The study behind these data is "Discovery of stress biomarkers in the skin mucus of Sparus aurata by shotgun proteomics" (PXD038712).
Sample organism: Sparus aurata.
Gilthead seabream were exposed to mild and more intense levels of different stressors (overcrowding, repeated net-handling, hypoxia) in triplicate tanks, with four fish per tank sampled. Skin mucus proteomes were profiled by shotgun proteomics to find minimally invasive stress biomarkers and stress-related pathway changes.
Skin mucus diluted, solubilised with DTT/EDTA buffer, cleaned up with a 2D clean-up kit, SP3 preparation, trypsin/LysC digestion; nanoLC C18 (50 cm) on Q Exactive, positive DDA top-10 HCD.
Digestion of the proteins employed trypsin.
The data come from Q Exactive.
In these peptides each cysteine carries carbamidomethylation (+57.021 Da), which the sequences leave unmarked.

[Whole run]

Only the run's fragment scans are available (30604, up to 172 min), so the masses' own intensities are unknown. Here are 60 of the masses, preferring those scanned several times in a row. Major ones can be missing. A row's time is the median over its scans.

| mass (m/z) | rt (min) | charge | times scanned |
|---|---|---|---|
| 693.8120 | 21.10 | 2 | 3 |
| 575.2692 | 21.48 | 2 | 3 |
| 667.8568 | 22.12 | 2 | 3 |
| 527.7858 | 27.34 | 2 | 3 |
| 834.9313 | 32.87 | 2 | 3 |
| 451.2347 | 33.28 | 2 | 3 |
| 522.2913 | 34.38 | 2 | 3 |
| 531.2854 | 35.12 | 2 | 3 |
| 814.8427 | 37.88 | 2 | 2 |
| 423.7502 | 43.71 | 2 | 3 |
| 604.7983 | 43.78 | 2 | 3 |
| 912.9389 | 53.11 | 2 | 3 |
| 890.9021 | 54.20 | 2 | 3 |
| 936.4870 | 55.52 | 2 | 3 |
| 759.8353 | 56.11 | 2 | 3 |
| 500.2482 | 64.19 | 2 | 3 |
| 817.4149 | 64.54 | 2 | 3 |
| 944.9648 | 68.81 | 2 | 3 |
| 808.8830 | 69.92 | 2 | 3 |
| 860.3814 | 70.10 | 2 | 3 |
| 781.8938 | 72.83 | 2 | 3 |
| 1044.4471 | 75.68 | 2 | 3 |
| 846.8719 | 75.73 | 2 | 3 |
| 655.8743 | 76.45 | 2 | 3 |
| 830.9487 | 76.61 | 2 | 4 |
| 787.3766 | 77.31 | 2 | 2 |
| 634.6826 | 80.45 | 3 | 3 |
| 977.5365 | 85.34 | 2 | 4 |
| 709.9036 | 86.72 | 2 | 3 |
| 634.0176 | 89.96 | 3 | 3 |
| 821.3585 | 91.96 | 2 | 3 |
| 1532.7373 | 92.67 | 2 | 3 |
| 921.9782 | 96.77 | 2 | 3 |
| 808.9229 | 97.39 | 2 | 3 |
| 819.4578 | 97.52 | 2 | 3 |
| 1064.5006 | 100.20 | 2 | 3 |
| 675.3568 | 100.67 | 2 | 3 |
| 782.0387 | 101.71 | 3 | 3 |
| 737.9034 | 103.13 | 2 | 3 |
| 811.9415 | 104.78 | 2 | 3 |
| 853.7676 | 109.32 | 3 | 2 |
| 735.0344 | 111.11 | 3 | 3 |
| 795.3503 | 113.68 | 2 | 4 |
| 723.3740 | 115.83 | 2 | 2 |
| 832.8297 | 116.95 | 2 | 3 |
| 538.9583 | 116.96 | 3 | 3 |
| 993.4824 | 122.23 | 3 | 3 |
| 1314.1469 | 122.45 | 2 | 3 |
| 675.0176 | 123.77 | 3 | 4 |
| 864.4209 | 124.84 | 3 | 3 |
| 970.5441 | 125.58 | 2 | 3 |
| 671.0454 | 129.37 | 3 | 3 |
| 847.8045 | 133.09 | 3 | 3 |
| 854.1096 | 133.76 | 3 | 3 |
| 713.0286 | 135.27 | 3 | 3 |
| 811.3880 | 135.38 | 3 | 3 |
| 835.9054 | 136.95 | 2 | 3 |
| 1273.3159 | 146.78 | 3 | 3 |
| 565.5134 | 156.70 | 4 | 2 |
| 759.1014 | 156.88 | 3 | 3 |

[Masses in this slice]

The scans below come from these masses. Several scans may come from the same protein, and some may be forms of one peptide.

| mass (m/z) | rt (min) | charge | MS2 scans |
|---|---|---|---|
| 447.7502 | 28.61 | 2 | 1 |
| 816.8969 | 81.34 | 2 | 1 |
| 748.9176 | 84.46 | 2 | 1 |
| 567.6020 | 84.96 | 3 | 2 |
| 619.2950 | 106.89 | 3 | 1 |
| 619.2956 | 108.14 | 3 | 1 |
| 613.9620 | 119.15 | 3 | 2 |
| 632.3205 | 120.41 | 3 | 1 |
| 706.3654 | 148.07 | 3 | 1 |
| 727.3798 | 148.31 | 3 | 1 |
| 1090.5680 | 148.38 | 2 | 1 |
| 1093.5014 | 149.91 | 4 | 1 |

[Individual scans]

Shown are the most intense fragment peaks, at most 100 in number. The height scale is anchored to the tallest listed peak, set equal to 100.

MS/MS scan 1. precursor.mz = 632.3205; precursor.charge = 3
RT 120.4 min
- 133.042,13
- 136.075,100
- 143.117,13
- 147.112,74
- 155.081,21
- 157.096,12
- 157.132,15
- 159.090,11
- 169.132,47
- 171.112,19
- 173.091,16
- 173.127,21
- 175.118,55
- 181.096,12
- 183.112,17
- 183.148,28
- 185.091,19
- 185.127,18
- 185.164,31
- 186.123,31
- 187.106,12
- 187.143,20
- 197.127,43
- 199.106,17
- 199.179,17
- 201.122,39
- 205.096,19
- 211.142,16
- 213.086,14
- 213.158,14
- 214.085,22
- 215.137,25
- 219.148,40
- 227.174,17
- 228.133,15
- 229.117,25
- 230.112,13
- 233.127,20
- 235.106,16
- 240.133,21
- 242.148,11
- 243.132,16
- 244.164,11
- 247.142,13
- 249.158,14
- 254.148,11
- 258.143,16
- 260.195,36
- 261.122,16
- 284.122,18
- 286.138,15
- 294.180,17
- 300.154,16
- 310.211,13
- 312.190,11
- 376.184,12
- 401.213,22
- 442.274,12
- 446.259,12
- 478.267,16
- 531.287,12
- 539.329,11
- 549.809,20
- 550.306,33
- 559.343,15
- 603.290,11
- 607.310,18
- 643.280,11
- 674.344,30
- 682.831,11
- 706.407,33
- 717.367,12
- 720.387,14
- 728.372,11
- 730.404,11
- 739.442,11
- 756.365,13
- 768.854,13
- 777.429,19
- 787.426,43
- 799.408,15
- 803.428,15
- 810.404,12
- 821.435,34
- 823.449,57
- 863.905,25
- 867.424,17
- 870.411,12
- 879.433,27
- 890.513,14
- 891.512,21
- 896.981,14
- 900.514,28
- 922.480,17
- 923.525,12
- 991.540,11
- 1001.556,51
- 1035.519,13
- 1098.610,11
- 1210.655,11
Explained peaks:
y1 +K	147.112
y2 +I	260.195
y4 +SM	478.267
y5 +E	607.310
y6 +L	720.387
y7 +M[Oxidation]	867.424
b7	728.372
b8 +A	799.408
y7-CH4SO	803.428
b3-NH3	240.133
immonium C(cam)	133.042
Candidate: AGKPITCATQM[Oxidation]LESMIK
Probability: 90%
Source protein: Pyruvate kinase (PKM, A0A671VT28)

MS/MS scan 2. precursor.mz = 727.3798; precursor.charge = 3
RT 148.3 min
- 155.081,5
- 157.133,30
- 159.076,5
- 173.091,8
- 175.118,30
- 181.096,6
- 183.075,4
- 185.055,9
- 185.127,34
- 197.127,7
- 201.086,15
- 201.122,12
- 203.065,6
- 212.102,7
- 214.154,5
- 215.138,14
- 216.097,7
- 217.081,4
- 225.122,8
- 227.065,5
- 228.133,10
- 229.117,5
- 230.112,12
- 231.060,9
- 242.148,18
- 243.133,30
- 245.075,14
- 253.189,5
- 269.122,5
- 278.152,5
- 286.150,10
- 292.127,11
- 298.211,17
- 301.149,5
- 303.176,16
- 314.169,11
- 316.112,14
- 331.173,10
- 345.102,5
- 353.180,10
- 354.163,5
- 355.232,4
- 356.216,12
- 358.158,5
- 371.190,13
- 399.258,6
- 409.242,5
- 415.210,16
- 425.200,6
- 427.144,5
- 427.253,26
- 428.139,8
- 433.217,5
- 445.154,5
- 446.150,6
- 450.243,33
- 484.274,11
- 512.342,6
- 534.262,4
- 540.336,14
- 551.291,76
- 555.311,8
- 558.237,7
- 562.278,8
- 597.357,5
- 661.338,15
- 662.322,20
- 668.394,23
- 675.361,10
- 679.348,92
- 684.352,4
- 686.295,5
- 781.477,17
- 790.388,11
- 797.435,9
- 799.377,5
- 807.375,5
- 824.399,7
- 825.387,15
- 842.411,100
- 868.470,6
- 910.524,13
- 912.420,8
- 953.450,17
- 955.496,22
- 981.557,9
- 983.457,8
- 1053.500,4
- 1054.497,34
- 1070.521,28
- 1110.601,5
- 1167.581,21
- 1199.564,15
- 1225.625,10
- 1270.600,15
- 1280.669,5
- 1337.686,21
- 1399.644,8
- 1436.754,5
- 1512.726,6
Explained peaks:
y1 +R	175.118
y2 +Q	303.176
y3 +F	450.243
y4 +T	551.291
y5 +Q	679.348
y6 +Y	842.411
y7 +L	955.496
y8 +D	1070.521
y9 +E	1199.564
y10 +A	1270.600
y11 +E	1399.644
y12 +L	1512.726
b2 +AL	185.127
b3 +L	298.211
b4 +E	427.253
b5 +L	540.336
b6 +Q	668.394
b7 +L	781.477
b8 +E	910.524
b9 +A	981.557
b10 +E	1110.601
b11 +D	1225.625
y2-NH3	286.150
y3-NH3	433.217
y4-NH3	534.262
y5-H2O	661.338
y5-NH3	662.322
y5-H2O^2	331.173
y6-H2O	824.399
y6-NH3	825.387
y8-NH3	1053.500
b4-H2O	409.242
a2	157.133
a4	399.258
a5	512.342
EA-CO internal	173.091
EA-H2O internal	183.075
EA internal	201.086
DL-CO internal	201.122
QT-H2O internal	212.102
LQ-CO internal	214.154
LE-CO internal	215.138
ED-CO internal	217.081
LE-H2O internal	225.122
ED-H2O internal	227.065
DL internal	229.117
QT internal	230.112
LQ internal	242.148
LE internal	243.133
ED internal	245.075
YQ internal	292.127
LEA internal	314.169
AED internal	316.112
ELQ-H2O internal	353.180
LQL internal	355.232
LLE internal	356.216
EDL internal	358.158
ELQ internal	371.190
EAED internal	445.154
LELQ internal	484.274
Candidate: ALLELQLEAEDLYQTFQR
Probability: 99%
Source protein: Elongation factor 2 (EEF2, A0A671UK57)
Probably co-isolated: DDNTATGAVGLLTYDLFHMK (3+, m/z 728.02): b2 231.060, y2 278.152, b3 345.102, y3 415.210, b4 446.150, y4 562.278, y5 675.361, y6 790.388, y7 953.450, y8 1054.497, y9 1167.581, y10 1280.669, y11 1337.686, y12 1436.754

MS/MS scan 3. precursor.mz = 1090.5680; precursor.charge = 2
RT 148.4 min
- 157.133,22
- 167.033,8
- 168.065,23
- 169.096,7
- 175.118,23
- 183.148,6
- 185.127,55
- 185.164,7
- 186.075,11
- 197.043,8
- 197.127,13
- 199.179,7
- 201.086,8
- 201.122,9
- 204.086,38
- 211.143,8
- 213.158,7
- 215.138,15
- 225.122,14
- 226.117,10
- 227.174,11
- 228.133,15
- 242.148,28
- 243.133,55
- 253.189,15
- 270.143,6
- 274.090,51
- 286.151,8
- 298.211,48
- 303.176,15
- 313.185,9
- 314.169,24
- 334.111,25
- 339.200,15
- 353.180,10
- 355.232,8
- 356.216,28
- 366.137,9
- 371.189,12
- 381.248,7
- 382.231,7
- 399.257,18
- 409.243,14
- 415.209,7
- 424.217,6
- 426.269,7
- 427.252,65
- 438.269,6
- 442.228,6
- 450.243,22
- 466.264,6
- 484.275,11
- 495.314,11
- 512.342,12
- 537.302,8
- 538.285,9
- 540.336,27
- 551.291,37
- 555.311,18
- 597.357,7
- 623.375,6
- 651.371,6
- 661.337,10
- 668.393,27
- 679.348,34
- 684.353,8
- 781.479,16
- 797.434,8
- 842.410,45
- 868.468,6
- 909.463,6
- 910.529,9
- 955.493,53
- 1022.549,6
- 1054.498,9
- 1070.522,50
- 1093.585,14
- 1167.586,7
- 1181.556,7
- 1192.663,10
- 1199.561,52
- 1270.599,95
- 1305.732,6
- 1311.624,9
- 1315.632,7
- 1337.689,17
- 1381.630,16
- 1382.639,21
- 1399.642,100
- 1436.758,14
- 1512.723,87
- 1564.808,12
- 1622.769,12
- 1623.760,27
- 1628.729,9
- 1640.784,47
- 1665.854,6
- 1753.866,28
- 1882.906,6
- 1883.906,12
The same neutral mass as scan 2, at another charge and at about the same time. The peaks in common include that scan's y5, y6, y7, y8, y9, y10, y11 and y12.
Explained peaks:
y1 +R	175.118
y2 +Q	303.176
y3 +F	450.243
y4 +T	551.291
y5 +Q	679.348
y6 +Y	842.410
y7 +L	955.493
y8 +D	1070.522
y9 +E	1199.561
y10 +A	1270.599
y11 +E	1399.642
y12 +L	1512.723
y13 +Q	1640.784
y14 +L	1753.866
y15 +E	1882.906
b2 +AL	185.127
b3 +L	298.211
b4 +E	427.252
b5 +L	540.336
b6 +Q	668.393
b7 +L	781.479
y2-NH3	286.151
y5-H2O	661.337
y9-H2O	1181.556
y11-H2O	1381.630
y13-H2O	1622.769
y13-NH3	1623.760
b4-H2O	409.243
b6-NH3	651.371
a2	157.133
a4	399.257
a5	512.342
LL-CO internal	199.179
EA internal	201.086
LE-CO internal	215.138
LE-H2O internal	225.122
LL internal	227.174
LQ internal	242.148
LE internal	243.133
LEA internal	314.169
ELQ-H2O internal	353.180
LQL internal	355.232
LLE internal	356.216
ELQ internal	371.189
QLEA internal	442.228
LELQ internal	484.275
y11-H2O 13C	1382.639
y15 13C	1883.906
Candidate: ALLELQLEAEDLYQTFQR
Probability: 99%
Source protein: Elongation factor 2 (EEF2, A0A671UK57)

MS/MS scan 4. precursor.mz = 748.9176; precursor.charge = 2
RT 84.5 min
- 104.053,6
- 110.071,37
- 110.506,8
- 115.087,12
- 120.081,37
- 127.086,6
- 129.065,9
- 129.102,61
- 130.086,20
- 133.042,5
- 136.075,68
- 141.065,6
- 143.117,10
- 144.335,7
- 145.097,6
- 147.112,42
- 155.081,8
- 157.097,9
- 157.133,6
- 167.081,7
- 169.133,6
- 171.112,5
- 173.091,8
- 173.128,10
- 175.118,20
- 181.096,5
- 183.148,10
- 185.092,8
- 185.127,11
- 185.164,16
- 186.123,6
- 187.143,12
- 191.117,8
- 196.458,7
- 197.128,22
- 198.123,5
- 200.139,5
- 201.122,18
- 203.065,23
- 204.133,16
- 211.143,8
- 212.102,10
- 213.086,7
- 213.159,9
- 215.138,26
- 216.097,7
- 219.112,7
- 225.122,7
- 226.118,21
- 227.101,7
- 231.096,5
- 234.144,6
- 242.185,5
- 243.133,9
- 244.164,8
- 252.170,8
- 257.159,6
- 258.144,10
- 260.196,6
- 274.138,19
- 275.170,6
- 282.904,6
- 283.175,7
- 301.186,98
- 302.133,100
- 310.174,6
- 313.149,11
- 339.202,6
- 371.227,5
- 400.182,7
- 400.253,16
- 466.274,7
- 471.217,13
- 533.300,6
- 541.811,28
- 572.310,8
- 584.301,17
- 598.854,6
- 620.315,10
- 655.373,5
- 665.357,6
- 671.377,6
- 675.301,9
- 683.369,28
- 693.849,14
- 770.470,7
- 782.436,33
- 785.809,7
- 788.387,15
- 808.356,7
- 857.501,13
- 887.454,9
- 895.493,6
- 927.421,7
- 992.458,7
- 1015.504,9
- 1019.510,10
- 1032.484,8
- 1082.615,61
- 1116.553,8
Explained peaks:
y1 +K	147.112
y2 +G	204.133
y3 +P	301.186
y4 +V	400.253
y8	770.470
y9 +S	857.501
y11 +PQ	1082.615
y11^2	541.811
b2 +SD	203.065
b3 +V	302.133
y1-H2O	129.102
y1-NH3	130.086
y2-H2O	186.123
y3-H2O	283.175
y11-NH3^2	533.300
a3	274.138
PQS internal	313.149
LPQ internal	339.202
SALV internal	371.227
PQSS internal	400.182
PQSSA internal	471.217
PQSSAL internal	584.301
Candidate: SDVLPQSSALVVPGK
Probability: 99%
Source protein: TSC22 domain family member 2 (TSC22D2, A0A671Z3N6)

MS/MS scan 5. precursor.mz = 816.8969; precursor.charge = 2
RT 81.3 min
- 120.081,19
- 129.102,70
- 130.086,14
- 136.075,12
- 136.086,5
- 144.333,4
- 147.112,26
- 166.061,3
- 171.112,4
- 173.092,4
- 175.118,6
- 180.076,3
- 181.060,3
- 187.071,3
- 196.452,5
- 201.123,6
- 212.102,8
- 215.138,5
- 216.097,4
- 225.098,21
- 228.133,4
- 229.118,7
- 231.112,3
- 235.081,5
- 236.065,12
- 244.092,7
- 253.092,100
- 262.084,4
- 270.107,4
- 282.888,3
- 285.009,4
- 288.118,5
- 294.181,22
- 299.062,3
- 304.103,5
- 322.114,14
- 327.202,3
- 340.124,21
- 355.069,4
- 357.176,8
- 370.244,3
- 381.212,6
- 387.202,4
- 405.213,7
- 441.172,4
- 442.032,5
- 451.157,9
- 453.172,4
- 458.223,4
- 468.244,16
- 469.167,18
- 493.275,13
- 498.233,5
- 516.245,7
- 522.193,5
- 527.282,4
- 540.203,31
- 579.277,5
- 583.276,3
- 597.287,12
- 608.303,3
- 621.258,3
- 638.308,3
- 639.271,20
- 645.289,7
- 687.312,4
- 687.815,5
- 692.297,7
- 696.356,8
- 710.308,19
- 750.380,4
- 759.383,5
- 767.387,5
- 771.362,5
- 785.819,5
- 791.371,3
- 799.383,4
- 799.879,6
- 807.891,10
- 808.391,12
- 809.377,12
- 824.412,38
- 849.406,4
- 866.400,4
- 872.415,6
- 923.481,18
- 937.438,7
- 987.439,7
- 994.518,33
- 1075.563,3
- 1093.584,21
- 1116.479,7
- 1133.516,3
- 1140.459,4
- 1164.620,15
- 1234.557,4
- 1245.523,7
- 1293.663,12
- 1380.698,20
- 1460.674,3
Explained peaks:
y1 +K	147.112
y2 +F	294.181
y3 +S	381.212
y4 +S	468.244
y5 +E	597.287
y6 +V	696.356
y7 +A	767.387
y8 +G	824.412
y9 +V	923.481
y10 +A	994.518
y11 +V	1093.584
y12 +A	1164.620
y13 +E	1293.663
y14 +S	1380.698
y15^2 +H	759.383
b2 +DH	253.092
b3 +S	340.124
b4 +E	469.167
b5 +A	540.203
b6 +V	639.271
b7 +A	710.308
b8 +V	809.377
b9 +G	866.400
b10 +A	937.438
b12^2 +VE	583.276
y1-H2O	129.102
y1-NH3	130.086
y5-H2O	579.277
b2-H2O	235.081
b3-H2O	322.114
b4-H2O	451.157
b5-H2O	522.193
b6-H2O	621.258
b7-H2O	692.297
b8-H2O	791.371
b13-H2O	1234.557
a2	225.098
a4	441.172
p-H2O^2	807.891
AV internal	171.112
VE-CO internal	201.123
AVG internal	228.133
VE internal	229.118
SEA-H2O internal	270.107
SEA internal	288.118
VAVG internal	327.202
GAVE internal	357.176
immonium F	120.081
p-H2O^2 13C	808.391
Candidate: DHSEAVAVGAVESSFK
Probability: 99%
Source protein: Pyruvate kinase (PKM, A0A671VT28)

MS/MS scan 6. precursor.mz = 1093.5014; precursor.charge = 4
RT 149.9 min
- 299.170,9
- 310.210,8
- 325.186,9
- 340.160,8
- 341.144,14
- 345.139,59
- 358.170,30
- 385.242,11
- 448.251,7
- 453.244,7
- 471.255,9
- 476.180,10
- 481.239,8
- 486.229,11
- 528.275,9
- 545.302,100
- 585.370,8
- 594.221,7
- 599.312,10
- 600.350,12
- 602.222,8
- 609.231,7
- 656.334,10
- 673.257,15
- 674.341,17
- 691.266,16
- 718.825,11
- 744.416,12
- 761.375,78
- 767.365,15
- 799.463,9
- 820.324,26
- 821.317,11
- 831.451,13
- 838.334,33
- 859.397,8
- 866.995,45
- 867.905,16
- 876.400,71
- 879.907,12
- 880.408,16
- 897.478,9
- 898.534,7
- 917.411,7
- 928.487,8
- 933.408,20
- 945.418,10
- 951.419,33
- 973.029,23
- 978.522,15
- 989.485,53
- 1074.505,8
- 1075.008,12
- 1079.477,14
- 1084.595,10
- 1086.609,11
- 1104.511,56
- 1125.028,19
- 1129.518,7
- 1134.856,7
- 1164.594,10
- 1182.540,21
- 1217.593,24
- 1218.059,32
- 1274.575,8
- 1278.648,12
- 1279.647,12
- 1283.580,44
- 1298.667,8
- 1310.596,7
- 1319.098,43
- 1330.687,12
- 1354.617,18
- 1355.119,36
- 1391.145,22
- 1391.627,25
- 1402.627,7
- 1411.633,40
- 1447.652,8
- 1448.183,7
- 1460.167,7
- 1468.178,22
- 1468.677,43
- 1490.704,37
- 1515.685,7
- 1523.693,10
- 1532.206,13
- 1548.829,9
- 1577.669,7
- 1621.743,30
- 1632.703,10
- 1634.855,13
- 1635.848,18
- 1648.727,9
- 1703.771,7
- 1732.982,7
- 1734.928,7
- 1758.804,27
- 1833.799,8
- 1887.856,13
Explained peaks:
y4	448.251
y5 +P	545.302
y6 +E	674.341
y7 +S	761.375
y8 +D	876.400
y9 +I	989.485
y10 +D	1104.511
y11 +L	1217.593
y12 +L	1330.687
y13 +C	1490.704
y14 +M	1621.743
y15 +H	1758.804
y15^2	879.907
y16 +E	1887.856
y18^2 +FL	1074.505
y19^2 +T	1125.028
y20^2 +D	1182.540
y21^2 +A	1218.059
y22^2 +M	1283.580
y23^2 +A	1319.098
y24^2 +A	1354.617
y25^2 +N	1411.633
y26^2 +L	1468.178
y27^2 +Q	1532.206
b3 +TQD	345.139
b4 +M	476.180
b7 +GSA	691.266
b8 +F	838.334
b9 +I	951.419
b10 +Q	1079.477
y5-NH3	528.275
y6-H2O	656.334
y22-H2O^2	1274.575
y25-H2O^2	1402.627
y27-NH3^2	1523.693
b6-H2O	602.222
b7-H2O	673.257
b8-H2O	820.324
b8-NH3	821.317
b9-H2O	933.408
LNA internal	299.170
QTQ-H2O internal	340.160
QTQ internal	358.170
IQTQ internal	471.255
QTQQ internal	486.229
y15^2 13C	880.408
y18^2 13C	1075.008
y24^2 13C	1355.119
y26^2 13C	1468.677
Candidate: TQDMGSAFIQTQQLNAAMADTFLEHMCLLDIDSEPTTAR
Probability: 99%
Source protein: Pyruvate kinase (PKM, A0A671VT28)
Probably co-isolated: GPTVAGIASVVQGSPGGLPPSLAGALQVVDSPLLR (3+, m/z 1094.28): y5 585.370, y7 799.463, y8 898.534, b18 1548.829, y17 1732.982

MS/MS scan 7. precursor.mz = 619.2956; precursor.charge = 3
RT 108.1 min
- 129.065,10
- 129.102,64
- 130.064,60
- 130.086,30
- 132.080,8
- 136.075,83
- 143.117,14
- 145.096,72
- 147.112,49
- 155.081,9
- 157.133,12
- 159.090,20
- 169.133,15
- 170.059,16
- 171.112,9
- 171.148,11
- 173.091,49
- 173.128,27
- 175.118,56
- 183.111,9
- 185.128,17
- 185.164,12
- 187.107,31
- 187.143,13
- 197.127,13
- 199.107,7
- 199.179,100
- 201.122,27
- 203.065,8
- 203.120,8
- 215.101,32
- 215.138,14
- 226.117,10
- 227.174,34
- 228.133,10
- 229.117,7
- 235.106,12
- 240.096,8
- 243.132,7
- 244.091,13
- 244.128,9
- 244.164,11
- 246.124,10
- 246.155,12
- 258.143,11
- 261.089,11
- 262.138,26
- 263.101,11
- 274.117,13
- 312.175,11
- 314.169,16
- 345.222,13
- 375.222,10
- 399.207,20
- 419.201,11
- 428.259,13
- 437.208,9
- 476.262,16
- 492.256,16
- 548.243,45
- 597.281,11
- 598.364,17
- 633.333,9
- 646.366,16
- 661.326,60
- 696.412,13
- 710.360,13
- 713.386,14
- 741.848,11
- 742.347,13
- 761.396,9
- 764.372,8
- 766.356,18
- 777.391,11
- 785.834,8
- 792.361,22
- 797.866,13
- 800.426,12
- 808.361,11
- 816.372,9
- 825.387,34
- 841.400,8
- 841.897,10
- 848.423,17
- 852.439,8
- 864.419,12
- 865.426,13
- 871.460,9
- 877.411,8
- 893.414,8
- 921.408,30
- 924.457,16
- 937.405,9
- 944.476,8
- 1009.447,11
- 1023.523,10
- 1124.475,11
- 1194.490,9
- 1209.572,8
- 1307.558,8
Explained peaks:
y1 +R	175.118
y2 +A	246.155
y3 +V	345.222
y4 +M	476.262
y6 +GI	646.366
y7 +D	761.396
y8 +S	848.423
b3 +RFD	419.201
b4 +E	548.243
b5 +I	661.326
b6 +M[Oxidation]	808.361
b7 +E	937.405
a5	633.333
Candidate: RFDEIM[Oxidation]EASDGIMVAR
Probability: 90%
Source protein: Pyruvate kinase (PKM, A0A671VT28)

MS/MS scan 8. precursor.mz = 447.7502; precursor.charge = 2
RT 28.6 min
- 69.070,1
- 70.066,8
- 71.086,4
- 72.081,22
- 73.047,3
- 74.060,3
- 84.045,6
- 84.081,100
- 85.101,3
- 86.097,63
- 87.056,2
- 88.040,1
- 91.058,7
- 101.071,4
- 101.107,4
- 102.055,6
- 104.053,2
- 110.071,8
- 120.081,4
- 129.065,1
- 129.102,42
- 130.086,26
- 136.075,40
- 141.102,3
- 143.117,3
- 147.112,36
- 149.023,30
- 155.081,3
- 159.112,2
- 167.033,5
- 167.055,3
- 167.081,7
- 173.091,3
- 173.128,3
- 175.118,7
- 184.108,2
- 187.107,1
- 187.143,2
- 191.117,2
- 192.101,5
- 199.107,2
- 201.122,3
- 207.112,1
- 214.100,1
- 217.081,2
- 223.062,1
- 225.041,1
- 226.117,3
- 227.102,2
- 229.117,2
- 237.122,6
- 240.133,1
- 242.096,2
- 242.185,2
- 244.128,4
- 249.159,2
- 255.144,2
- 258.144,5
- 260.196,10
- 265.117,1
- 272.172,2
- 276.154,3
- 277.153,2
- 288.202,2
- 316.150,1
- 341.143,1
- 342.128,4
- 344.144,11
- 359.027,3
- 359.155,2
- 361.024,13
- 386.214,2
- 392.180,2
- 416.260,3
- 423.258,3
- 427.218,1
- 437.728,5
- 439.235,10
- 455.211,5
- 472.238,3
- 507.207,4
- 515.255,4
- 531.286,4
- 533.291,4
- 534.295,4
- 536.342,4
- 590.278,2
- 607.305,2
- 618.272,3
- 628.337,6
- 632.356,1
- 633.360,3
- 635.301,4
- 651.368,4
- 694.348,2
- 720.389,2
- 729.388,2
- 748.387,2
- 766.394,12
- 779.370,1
Explained peaks:
y1 +K	147.112
y2 +L	260.196
y3 +Y	423.258
y4 +L	536.342
y5 +D	651.368
y6 +D	766.394
b2 +KD	244.128
b3 +D	359.155
b4 +L	472.238
b5 +Y	635.301
b6 +L	748.387
y1-H2O	129.102
y1-NH3	130.086
y2-H2O	242.185
y5-H2O	633.360
b2-H2O	226.117
b2-NH3	227.102
b3-H2O	341.143
b3-NH3	342.128
b4-NH3	455.211
b5-NH3	618.272
a1	101.107
a5	607.305
a6	720.389
p-NH3^2	439.235
DDL internal	344.144
DLY internal	392.180
DDLY internal	507.207
immonium K-NH3	84.081
immonium L/I	86.097
immonium D	88.040
immonium Y	136.075
Candidate: KDDLYLK
Probability: 99%
Source protein: Elongation factor 2 (EEF2, A0A671UK57)

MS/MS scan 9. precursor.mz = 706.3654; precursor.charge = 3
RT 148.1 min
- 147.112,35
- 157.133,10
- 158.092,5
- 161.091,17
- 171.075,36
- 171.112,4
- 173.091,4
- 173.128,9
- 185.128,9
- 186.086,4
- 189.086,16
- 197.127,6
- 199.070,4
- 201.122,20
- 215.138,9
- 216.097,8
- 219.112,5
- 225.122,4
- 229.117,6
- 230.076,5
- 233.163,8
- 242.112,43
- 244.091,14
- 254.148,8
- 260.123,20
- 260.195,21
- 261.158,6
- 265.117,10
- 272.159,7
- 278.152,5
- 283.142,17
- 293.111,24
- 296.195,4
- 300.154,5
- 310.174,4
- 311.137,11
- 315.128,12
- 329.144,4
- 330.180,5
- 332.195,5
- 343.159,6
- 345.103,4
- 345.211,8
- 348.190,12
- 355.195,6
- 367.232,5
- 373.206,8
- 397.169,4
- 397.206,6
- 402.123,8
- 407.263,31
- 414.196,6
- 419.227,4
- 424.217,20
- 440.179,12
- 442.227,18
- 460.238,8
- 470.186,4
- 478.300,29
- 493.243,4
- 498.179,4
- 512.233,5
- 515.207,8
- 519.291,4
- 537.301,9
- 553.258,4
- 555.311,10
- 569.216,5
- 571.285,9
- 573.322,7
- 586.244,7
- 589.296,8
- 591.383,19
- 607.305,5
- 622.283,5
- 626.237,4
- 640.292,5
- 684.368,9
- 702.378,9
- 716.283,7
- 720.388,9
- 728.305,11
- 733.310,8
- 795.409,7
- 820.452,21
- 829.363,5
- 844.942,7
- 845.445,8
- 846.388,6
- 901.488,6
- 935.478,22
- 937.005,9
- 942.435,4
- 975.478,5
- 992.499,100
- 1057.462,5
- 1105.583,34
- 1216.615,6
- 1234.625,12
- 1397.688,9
Explained peaks:
y1 +K	147.112
y2 +I	260.195
y3 +F	407.263
y4 +A	478.300
y5 +L	591.383
y5^2	296.195
y7 +ND	820.452
y8 +D	935.478
y9 +G	992.499
y10 +L	1105.583
y11 +E	1234.625
y12 +Y	1397.688
b2 +ST	189.086
b3 +A	260.123
b4 +I	373.206
b5 +S	460.238
b6 +L	573.322
b7 +F	720.388
y9-NH3	975.478
y11-H2O	1216.615
b2-H2O	171.075
b3-H2O	242.112
b4-H2O	355.195
b5-H2O	442.227
b6-H2O	555.311
b7-H2O	702.378
a2	161.091
a4	345.211
AI-CO internal	157.133
LG internal	171.112
TA internal	173.091
IS-CO internal	173.128
AI internal	185.128
IS internal	201.122
AF internal	219.112
DL internal	229.117
DN internal	230.076
LF-CO internal	233.163
AIS-H2O internal	254.148
LF internal	261.158
YE-CO internal	265.117
AIS internal	272.159
FY-CO internal	283.142
YE internal	293.111
ELG internal	300.154
FY internal	311.137
SLF-H2O internal	330.180
LAF internal	332.195
NDL internal	343.159
DND internal	345.103
SLF internal	348.190
GDND internal	402.123
NDLA internal	414.196
FYE internal	440.179
LFYE internal	553.258
Candidate: STAISLFYELGDNDLAFIK
Probability: 99%
Source protein: Elongation factor 2 (EEF2, A0A671UK57)

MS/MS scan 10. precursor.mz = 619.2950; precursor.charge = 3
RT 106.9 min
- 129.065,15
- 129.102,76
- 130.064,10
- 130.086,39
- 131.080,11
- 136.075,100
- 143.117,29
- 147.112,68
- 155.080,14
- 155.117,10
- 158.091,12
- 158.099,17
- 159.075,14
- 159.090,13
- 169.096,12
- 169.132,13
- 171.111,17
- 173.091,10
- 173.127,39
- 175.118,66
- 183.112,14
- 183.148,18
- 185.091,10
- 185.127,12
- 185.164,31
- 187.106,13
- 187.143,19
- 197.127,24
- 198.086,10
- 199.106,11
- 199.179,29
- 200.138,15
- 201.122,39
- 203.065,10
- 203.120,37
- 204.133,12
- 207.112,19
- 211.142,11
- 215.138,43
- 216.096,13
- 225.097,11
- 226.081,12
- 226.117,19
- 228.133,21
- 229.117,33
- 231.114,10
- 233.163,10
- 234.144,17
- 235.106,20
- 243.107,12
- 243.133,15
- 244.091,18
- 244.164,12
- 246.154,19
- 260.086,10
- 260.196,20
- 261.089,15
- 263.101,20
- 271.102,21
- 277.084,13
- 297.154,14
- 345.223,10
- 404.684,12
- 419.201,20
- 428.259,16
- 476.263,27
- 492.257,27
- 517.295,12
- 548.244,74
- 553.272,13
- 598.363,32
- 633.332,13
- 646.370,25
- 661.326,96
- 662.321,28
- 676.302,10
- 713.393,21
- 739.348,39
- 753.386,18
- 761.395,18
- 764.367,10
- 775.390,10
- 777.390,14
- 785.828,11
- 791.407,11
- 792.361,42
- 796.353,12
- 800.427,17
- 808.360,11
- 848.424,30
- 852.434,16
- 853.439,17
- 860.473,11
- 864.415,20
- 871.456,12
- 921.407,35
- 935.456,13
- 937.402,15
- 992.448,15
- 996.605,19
Same precursor as scan 7. A modification may sit on another residue here, which would move the fragments between the two sites. Shared peaks include that scan's b3, b4, b5, y1, y2 and y3.
Explained peaks:
y1 +R	175.118
y2 +A	246.154
y3 +V	345.223
y4 +M[Oxidation]	492.257
y7 +DGI	777.390
y8 +S	864.415
y9 +A	935.456
b3 +RFD	419.201
b4 +E	548.244
b5 +I	661.326
b6 +M	792.361
b7 +E	921.407
b8 +A	992.448
y1-NH3	158.091
y4-CH4SO	428.259
y6-CH4SO	598.363
y7-CH4SO	713.393
y8-CH4SO	800.427
y9-CH4SO	871.456
a5	633.332
a6	764.367
SDG internal	260.086
Candidate: RFDEIMEASDGIM[Oxidation]VAR
Probability: 60%
Could also be: RFDEIM[Oxidation]EASDGIMVAR (35%)
The site of the modification is ambiguous.
Source protein: Pyruvate kinase (PKM, A0A671VT28)

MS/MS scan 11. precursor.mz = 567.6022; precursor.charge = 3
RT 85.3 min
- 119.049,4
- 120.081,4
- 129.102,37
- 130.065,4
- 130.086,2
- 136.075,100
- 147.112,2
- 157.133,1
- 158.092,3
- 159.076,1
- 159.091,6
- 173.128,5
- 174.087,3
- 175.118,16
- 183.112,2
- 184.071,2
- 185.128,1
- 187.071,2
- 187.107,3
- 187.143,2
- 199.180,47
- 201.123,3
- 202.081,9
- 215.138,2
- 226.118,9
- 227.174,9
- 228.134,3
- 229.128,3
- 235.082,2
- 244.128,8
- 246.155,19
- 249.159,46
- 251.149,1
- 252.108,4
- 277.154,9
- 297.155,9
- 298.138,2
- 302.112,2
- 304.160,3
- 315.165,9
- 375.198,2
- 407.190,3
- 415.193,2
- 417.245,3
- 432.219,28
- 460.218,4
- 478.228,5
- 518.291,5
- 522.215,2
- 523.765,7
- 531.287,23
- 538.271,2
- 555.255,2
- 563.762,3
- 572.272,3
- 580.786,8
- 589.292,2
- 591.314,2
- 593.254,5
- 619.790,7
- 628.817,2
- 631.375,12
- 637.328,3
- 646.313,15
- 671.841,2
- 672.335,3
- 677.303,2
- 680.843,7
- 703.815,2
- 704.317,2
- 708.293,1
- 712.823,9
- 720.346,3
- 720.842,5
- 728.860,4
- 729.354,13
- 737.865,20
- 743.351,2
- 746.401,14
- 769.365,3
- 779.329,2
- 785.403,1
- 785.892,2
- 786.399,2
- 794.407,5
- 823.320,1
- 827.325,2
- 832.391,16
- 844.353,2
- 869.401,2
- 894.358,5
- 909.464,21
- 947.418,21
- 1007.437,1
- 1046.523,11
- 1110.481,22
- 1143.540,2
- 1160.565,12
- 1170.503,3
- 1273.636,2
Explained peaks:
y1 +R	175.118
y2 +A	246.155
y3 +E	375.198
y4 +G	432.219
y5 +V	531.287
y6 +D	646.313
y7 +W	832.391
y8 +D	947.418
y9 +Y	1110.481
y10^2 +K	619.790
y11^2 +D	677.303
y12^2 +A	712.823
y13^2 +L	769.365
b2 +YL	277.154
b5 +ADK	591.314
b7 +YD	869.401
b9 +WD	1170.503
y1-NH3	158.092
y2-NH3	229.128
y4-NH3	415.193
y12-H2O^2	703.815
a2	249.159
LA-CO internal	157.133
AD-CO internal	159.076
LA internal	185.128
AD internal	187.071
DK internal	244.128
DW internal	302.112
ADK internal	315.165
DKY internal	407.190
ADKY internal	478.228
DKYD internal	522.215
immonium Y	136.075
immonium W	159.091
y12-H2O^2 13C	704.317
Candidate: YLADKYDWDVGEAR
Probability: 99%
Source protein: Elongation factor 2 (EEF2, A0A671UK57)
Probably co-isolated: LINSINHYDLTIER (3+, m/z 567.64): b2 227.174, y2 304.160, y3 417.245, y4 518.291, y5 631.375, y6 746.401, y7 909.464, y8 1046.523, y9 1160.565

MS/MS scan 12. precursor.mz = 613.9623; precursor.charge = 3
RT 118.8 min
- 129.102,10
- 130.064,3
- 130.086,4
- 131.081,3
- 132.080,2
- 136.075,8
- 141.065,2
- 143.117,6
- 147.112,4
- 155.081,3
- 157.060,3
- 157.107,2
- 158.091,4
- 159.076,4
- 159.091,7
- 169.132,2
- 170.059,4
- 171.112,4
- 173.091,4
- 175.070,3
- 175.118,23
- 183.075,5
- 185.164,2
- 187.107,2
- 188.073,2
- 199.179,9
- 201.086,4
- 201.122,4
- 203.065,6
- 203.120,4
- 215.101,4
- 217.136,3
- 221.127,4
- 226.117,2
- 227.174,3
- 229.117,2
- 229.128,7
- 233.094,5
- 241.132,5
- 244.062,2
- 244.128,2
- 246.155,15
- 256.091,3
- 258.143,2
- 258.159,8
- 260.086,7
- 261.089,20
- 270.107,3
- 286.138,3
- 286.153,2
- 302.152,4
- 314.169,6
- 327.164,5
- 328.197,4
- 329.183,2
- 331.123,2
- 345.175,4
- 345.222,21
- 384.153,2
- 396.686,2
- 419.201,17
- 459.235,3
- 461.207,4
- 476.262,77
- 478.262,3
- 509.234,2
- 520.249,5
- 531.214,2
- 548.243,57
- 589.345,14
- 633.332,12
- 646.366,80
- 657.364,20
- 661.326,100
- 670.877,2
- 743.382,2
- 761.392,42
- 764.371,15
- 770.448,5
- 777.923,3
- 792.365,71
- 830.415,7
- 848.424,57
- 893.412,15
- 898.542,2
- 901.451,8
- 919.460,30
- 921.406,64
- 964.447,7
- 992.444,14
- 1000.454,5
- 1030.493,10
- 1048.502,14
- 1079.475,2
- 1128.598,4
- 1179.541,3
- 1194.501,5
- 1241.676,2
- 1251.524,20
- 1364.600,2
Relative to scan 7, the neutral mass is about 16.00 Da lighter. The peaks in common include that scan's b5, y1, y2, y3, y4, y6, y7 and y8. Moved by the same mass: scan 7's b6 to 792.365, b7 to 921.406.
Explained peaks:
y1 +R	175.118
y2 +A	246.155
y3 +V	345.222
y4 +M	476.262
y5 +I	589.345
y6 +G	646.366
y7 +D	761.392
y8 +S	848.424
y9 +A	919.460
y10 +E	1048.502
y11 +M	1179.541
b3 +RFD	419.201
b4 +E	548.243
b5 +I	661.326
b6 +M	792.365
b6^2	396.686
b7 +E	921.406
b7^2	461.207
b8 +A	992.444
b9 +S	1079.475
b10 +D	1194.501
b11 +G	1251.524
b12 +I	1364.600
y1-H2O	157.107
y1-NH3	158.091
y2-NH3	229.128
y3-NH3	328.197
y4-NH3	459.235
y7-H2O	743.382
y8-H2O	830.415
y9-H2O	901.451
y10-H2O	1030.493
b4-NH3	531.214
a4	520.249
a5	633.332
a6	764.371
a7	893.412
a8	964.447
AS-CO internal	131.081
AS-H2O internal	141.065
GI-CO internal	143.117
AS internal	159.076
GI internal	171.112
EA-CO internal	173.091
SD-CO internal	175.070
EA-H2O internal	183.075
EA internal	201.086
SD internal	203.065
ME-CO internal	233.094
SDG internal	260.086
ME internal	261.089
DGI internal	286.138
GIM internal	302.152
ASDG internal	331.123
Candidate: RFDEIMEASDGIMVAR
Probability: 99%
Source protein: Pyruvate kinase (PKM, A0A671VT28)

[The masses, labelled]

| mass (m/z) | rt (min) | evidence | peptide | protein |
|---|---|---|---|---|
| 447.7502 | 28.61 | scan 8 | KDDLYLK | EEF2 |
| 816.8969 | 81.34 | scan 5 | DHSEAVAVGAVESSFK | PKM |
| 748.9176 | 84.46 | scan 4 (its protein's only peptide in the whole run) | SDVLPQSSALVVPGK | TSC22D2 (rests on one peptide) |
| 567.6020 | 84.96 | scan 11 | YLADKYDWDVGEAR | EEF2 |
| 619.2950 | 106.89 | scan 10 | RFDEIMEASDGIM[Oxidation]VAR (site uncertain) | PKM |
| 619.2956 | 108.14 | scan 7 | RFDEIM[Oxidation]EASDGIMVAR | PKM |
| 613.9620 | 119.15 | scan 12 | RFDEIMEASDGIMVAR | PKM |
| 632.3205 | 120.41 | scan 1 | AGKPITCATQM[Oxidation]LESMIK | PKM |
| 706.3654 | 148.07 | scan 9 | STAISLFYELGDNDLAFIK | EEF2 |
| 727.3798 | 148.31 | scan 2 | ALLELQLEAEDLYQTFQR | EEF2 |
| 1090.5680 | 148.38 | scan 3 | ALLELQLEAEDLYQTFQR | EEF2 |
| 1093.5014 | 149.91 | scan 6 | TQDMGSAFIQTQQLNAAMADTFLEHMCLLDIDSEPTTAR | PKM |

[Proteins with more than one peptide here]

- Scans 1, 5, 6, 7, 10 and 12: 4 peptides of Pyruvate kinase (PKM, A0A671VT28). These scans cover residues 27-65, 301-316, 342-358 and 429-444 of its 553 residues.
- Scans 2, 3, 8, 9 and 11: 4 peptides of Elongation factor 2 (EEF2, A0A671UK57). These scans cover residues 74-92, 165-182, 441-447 and 636-649 of its 860 residues.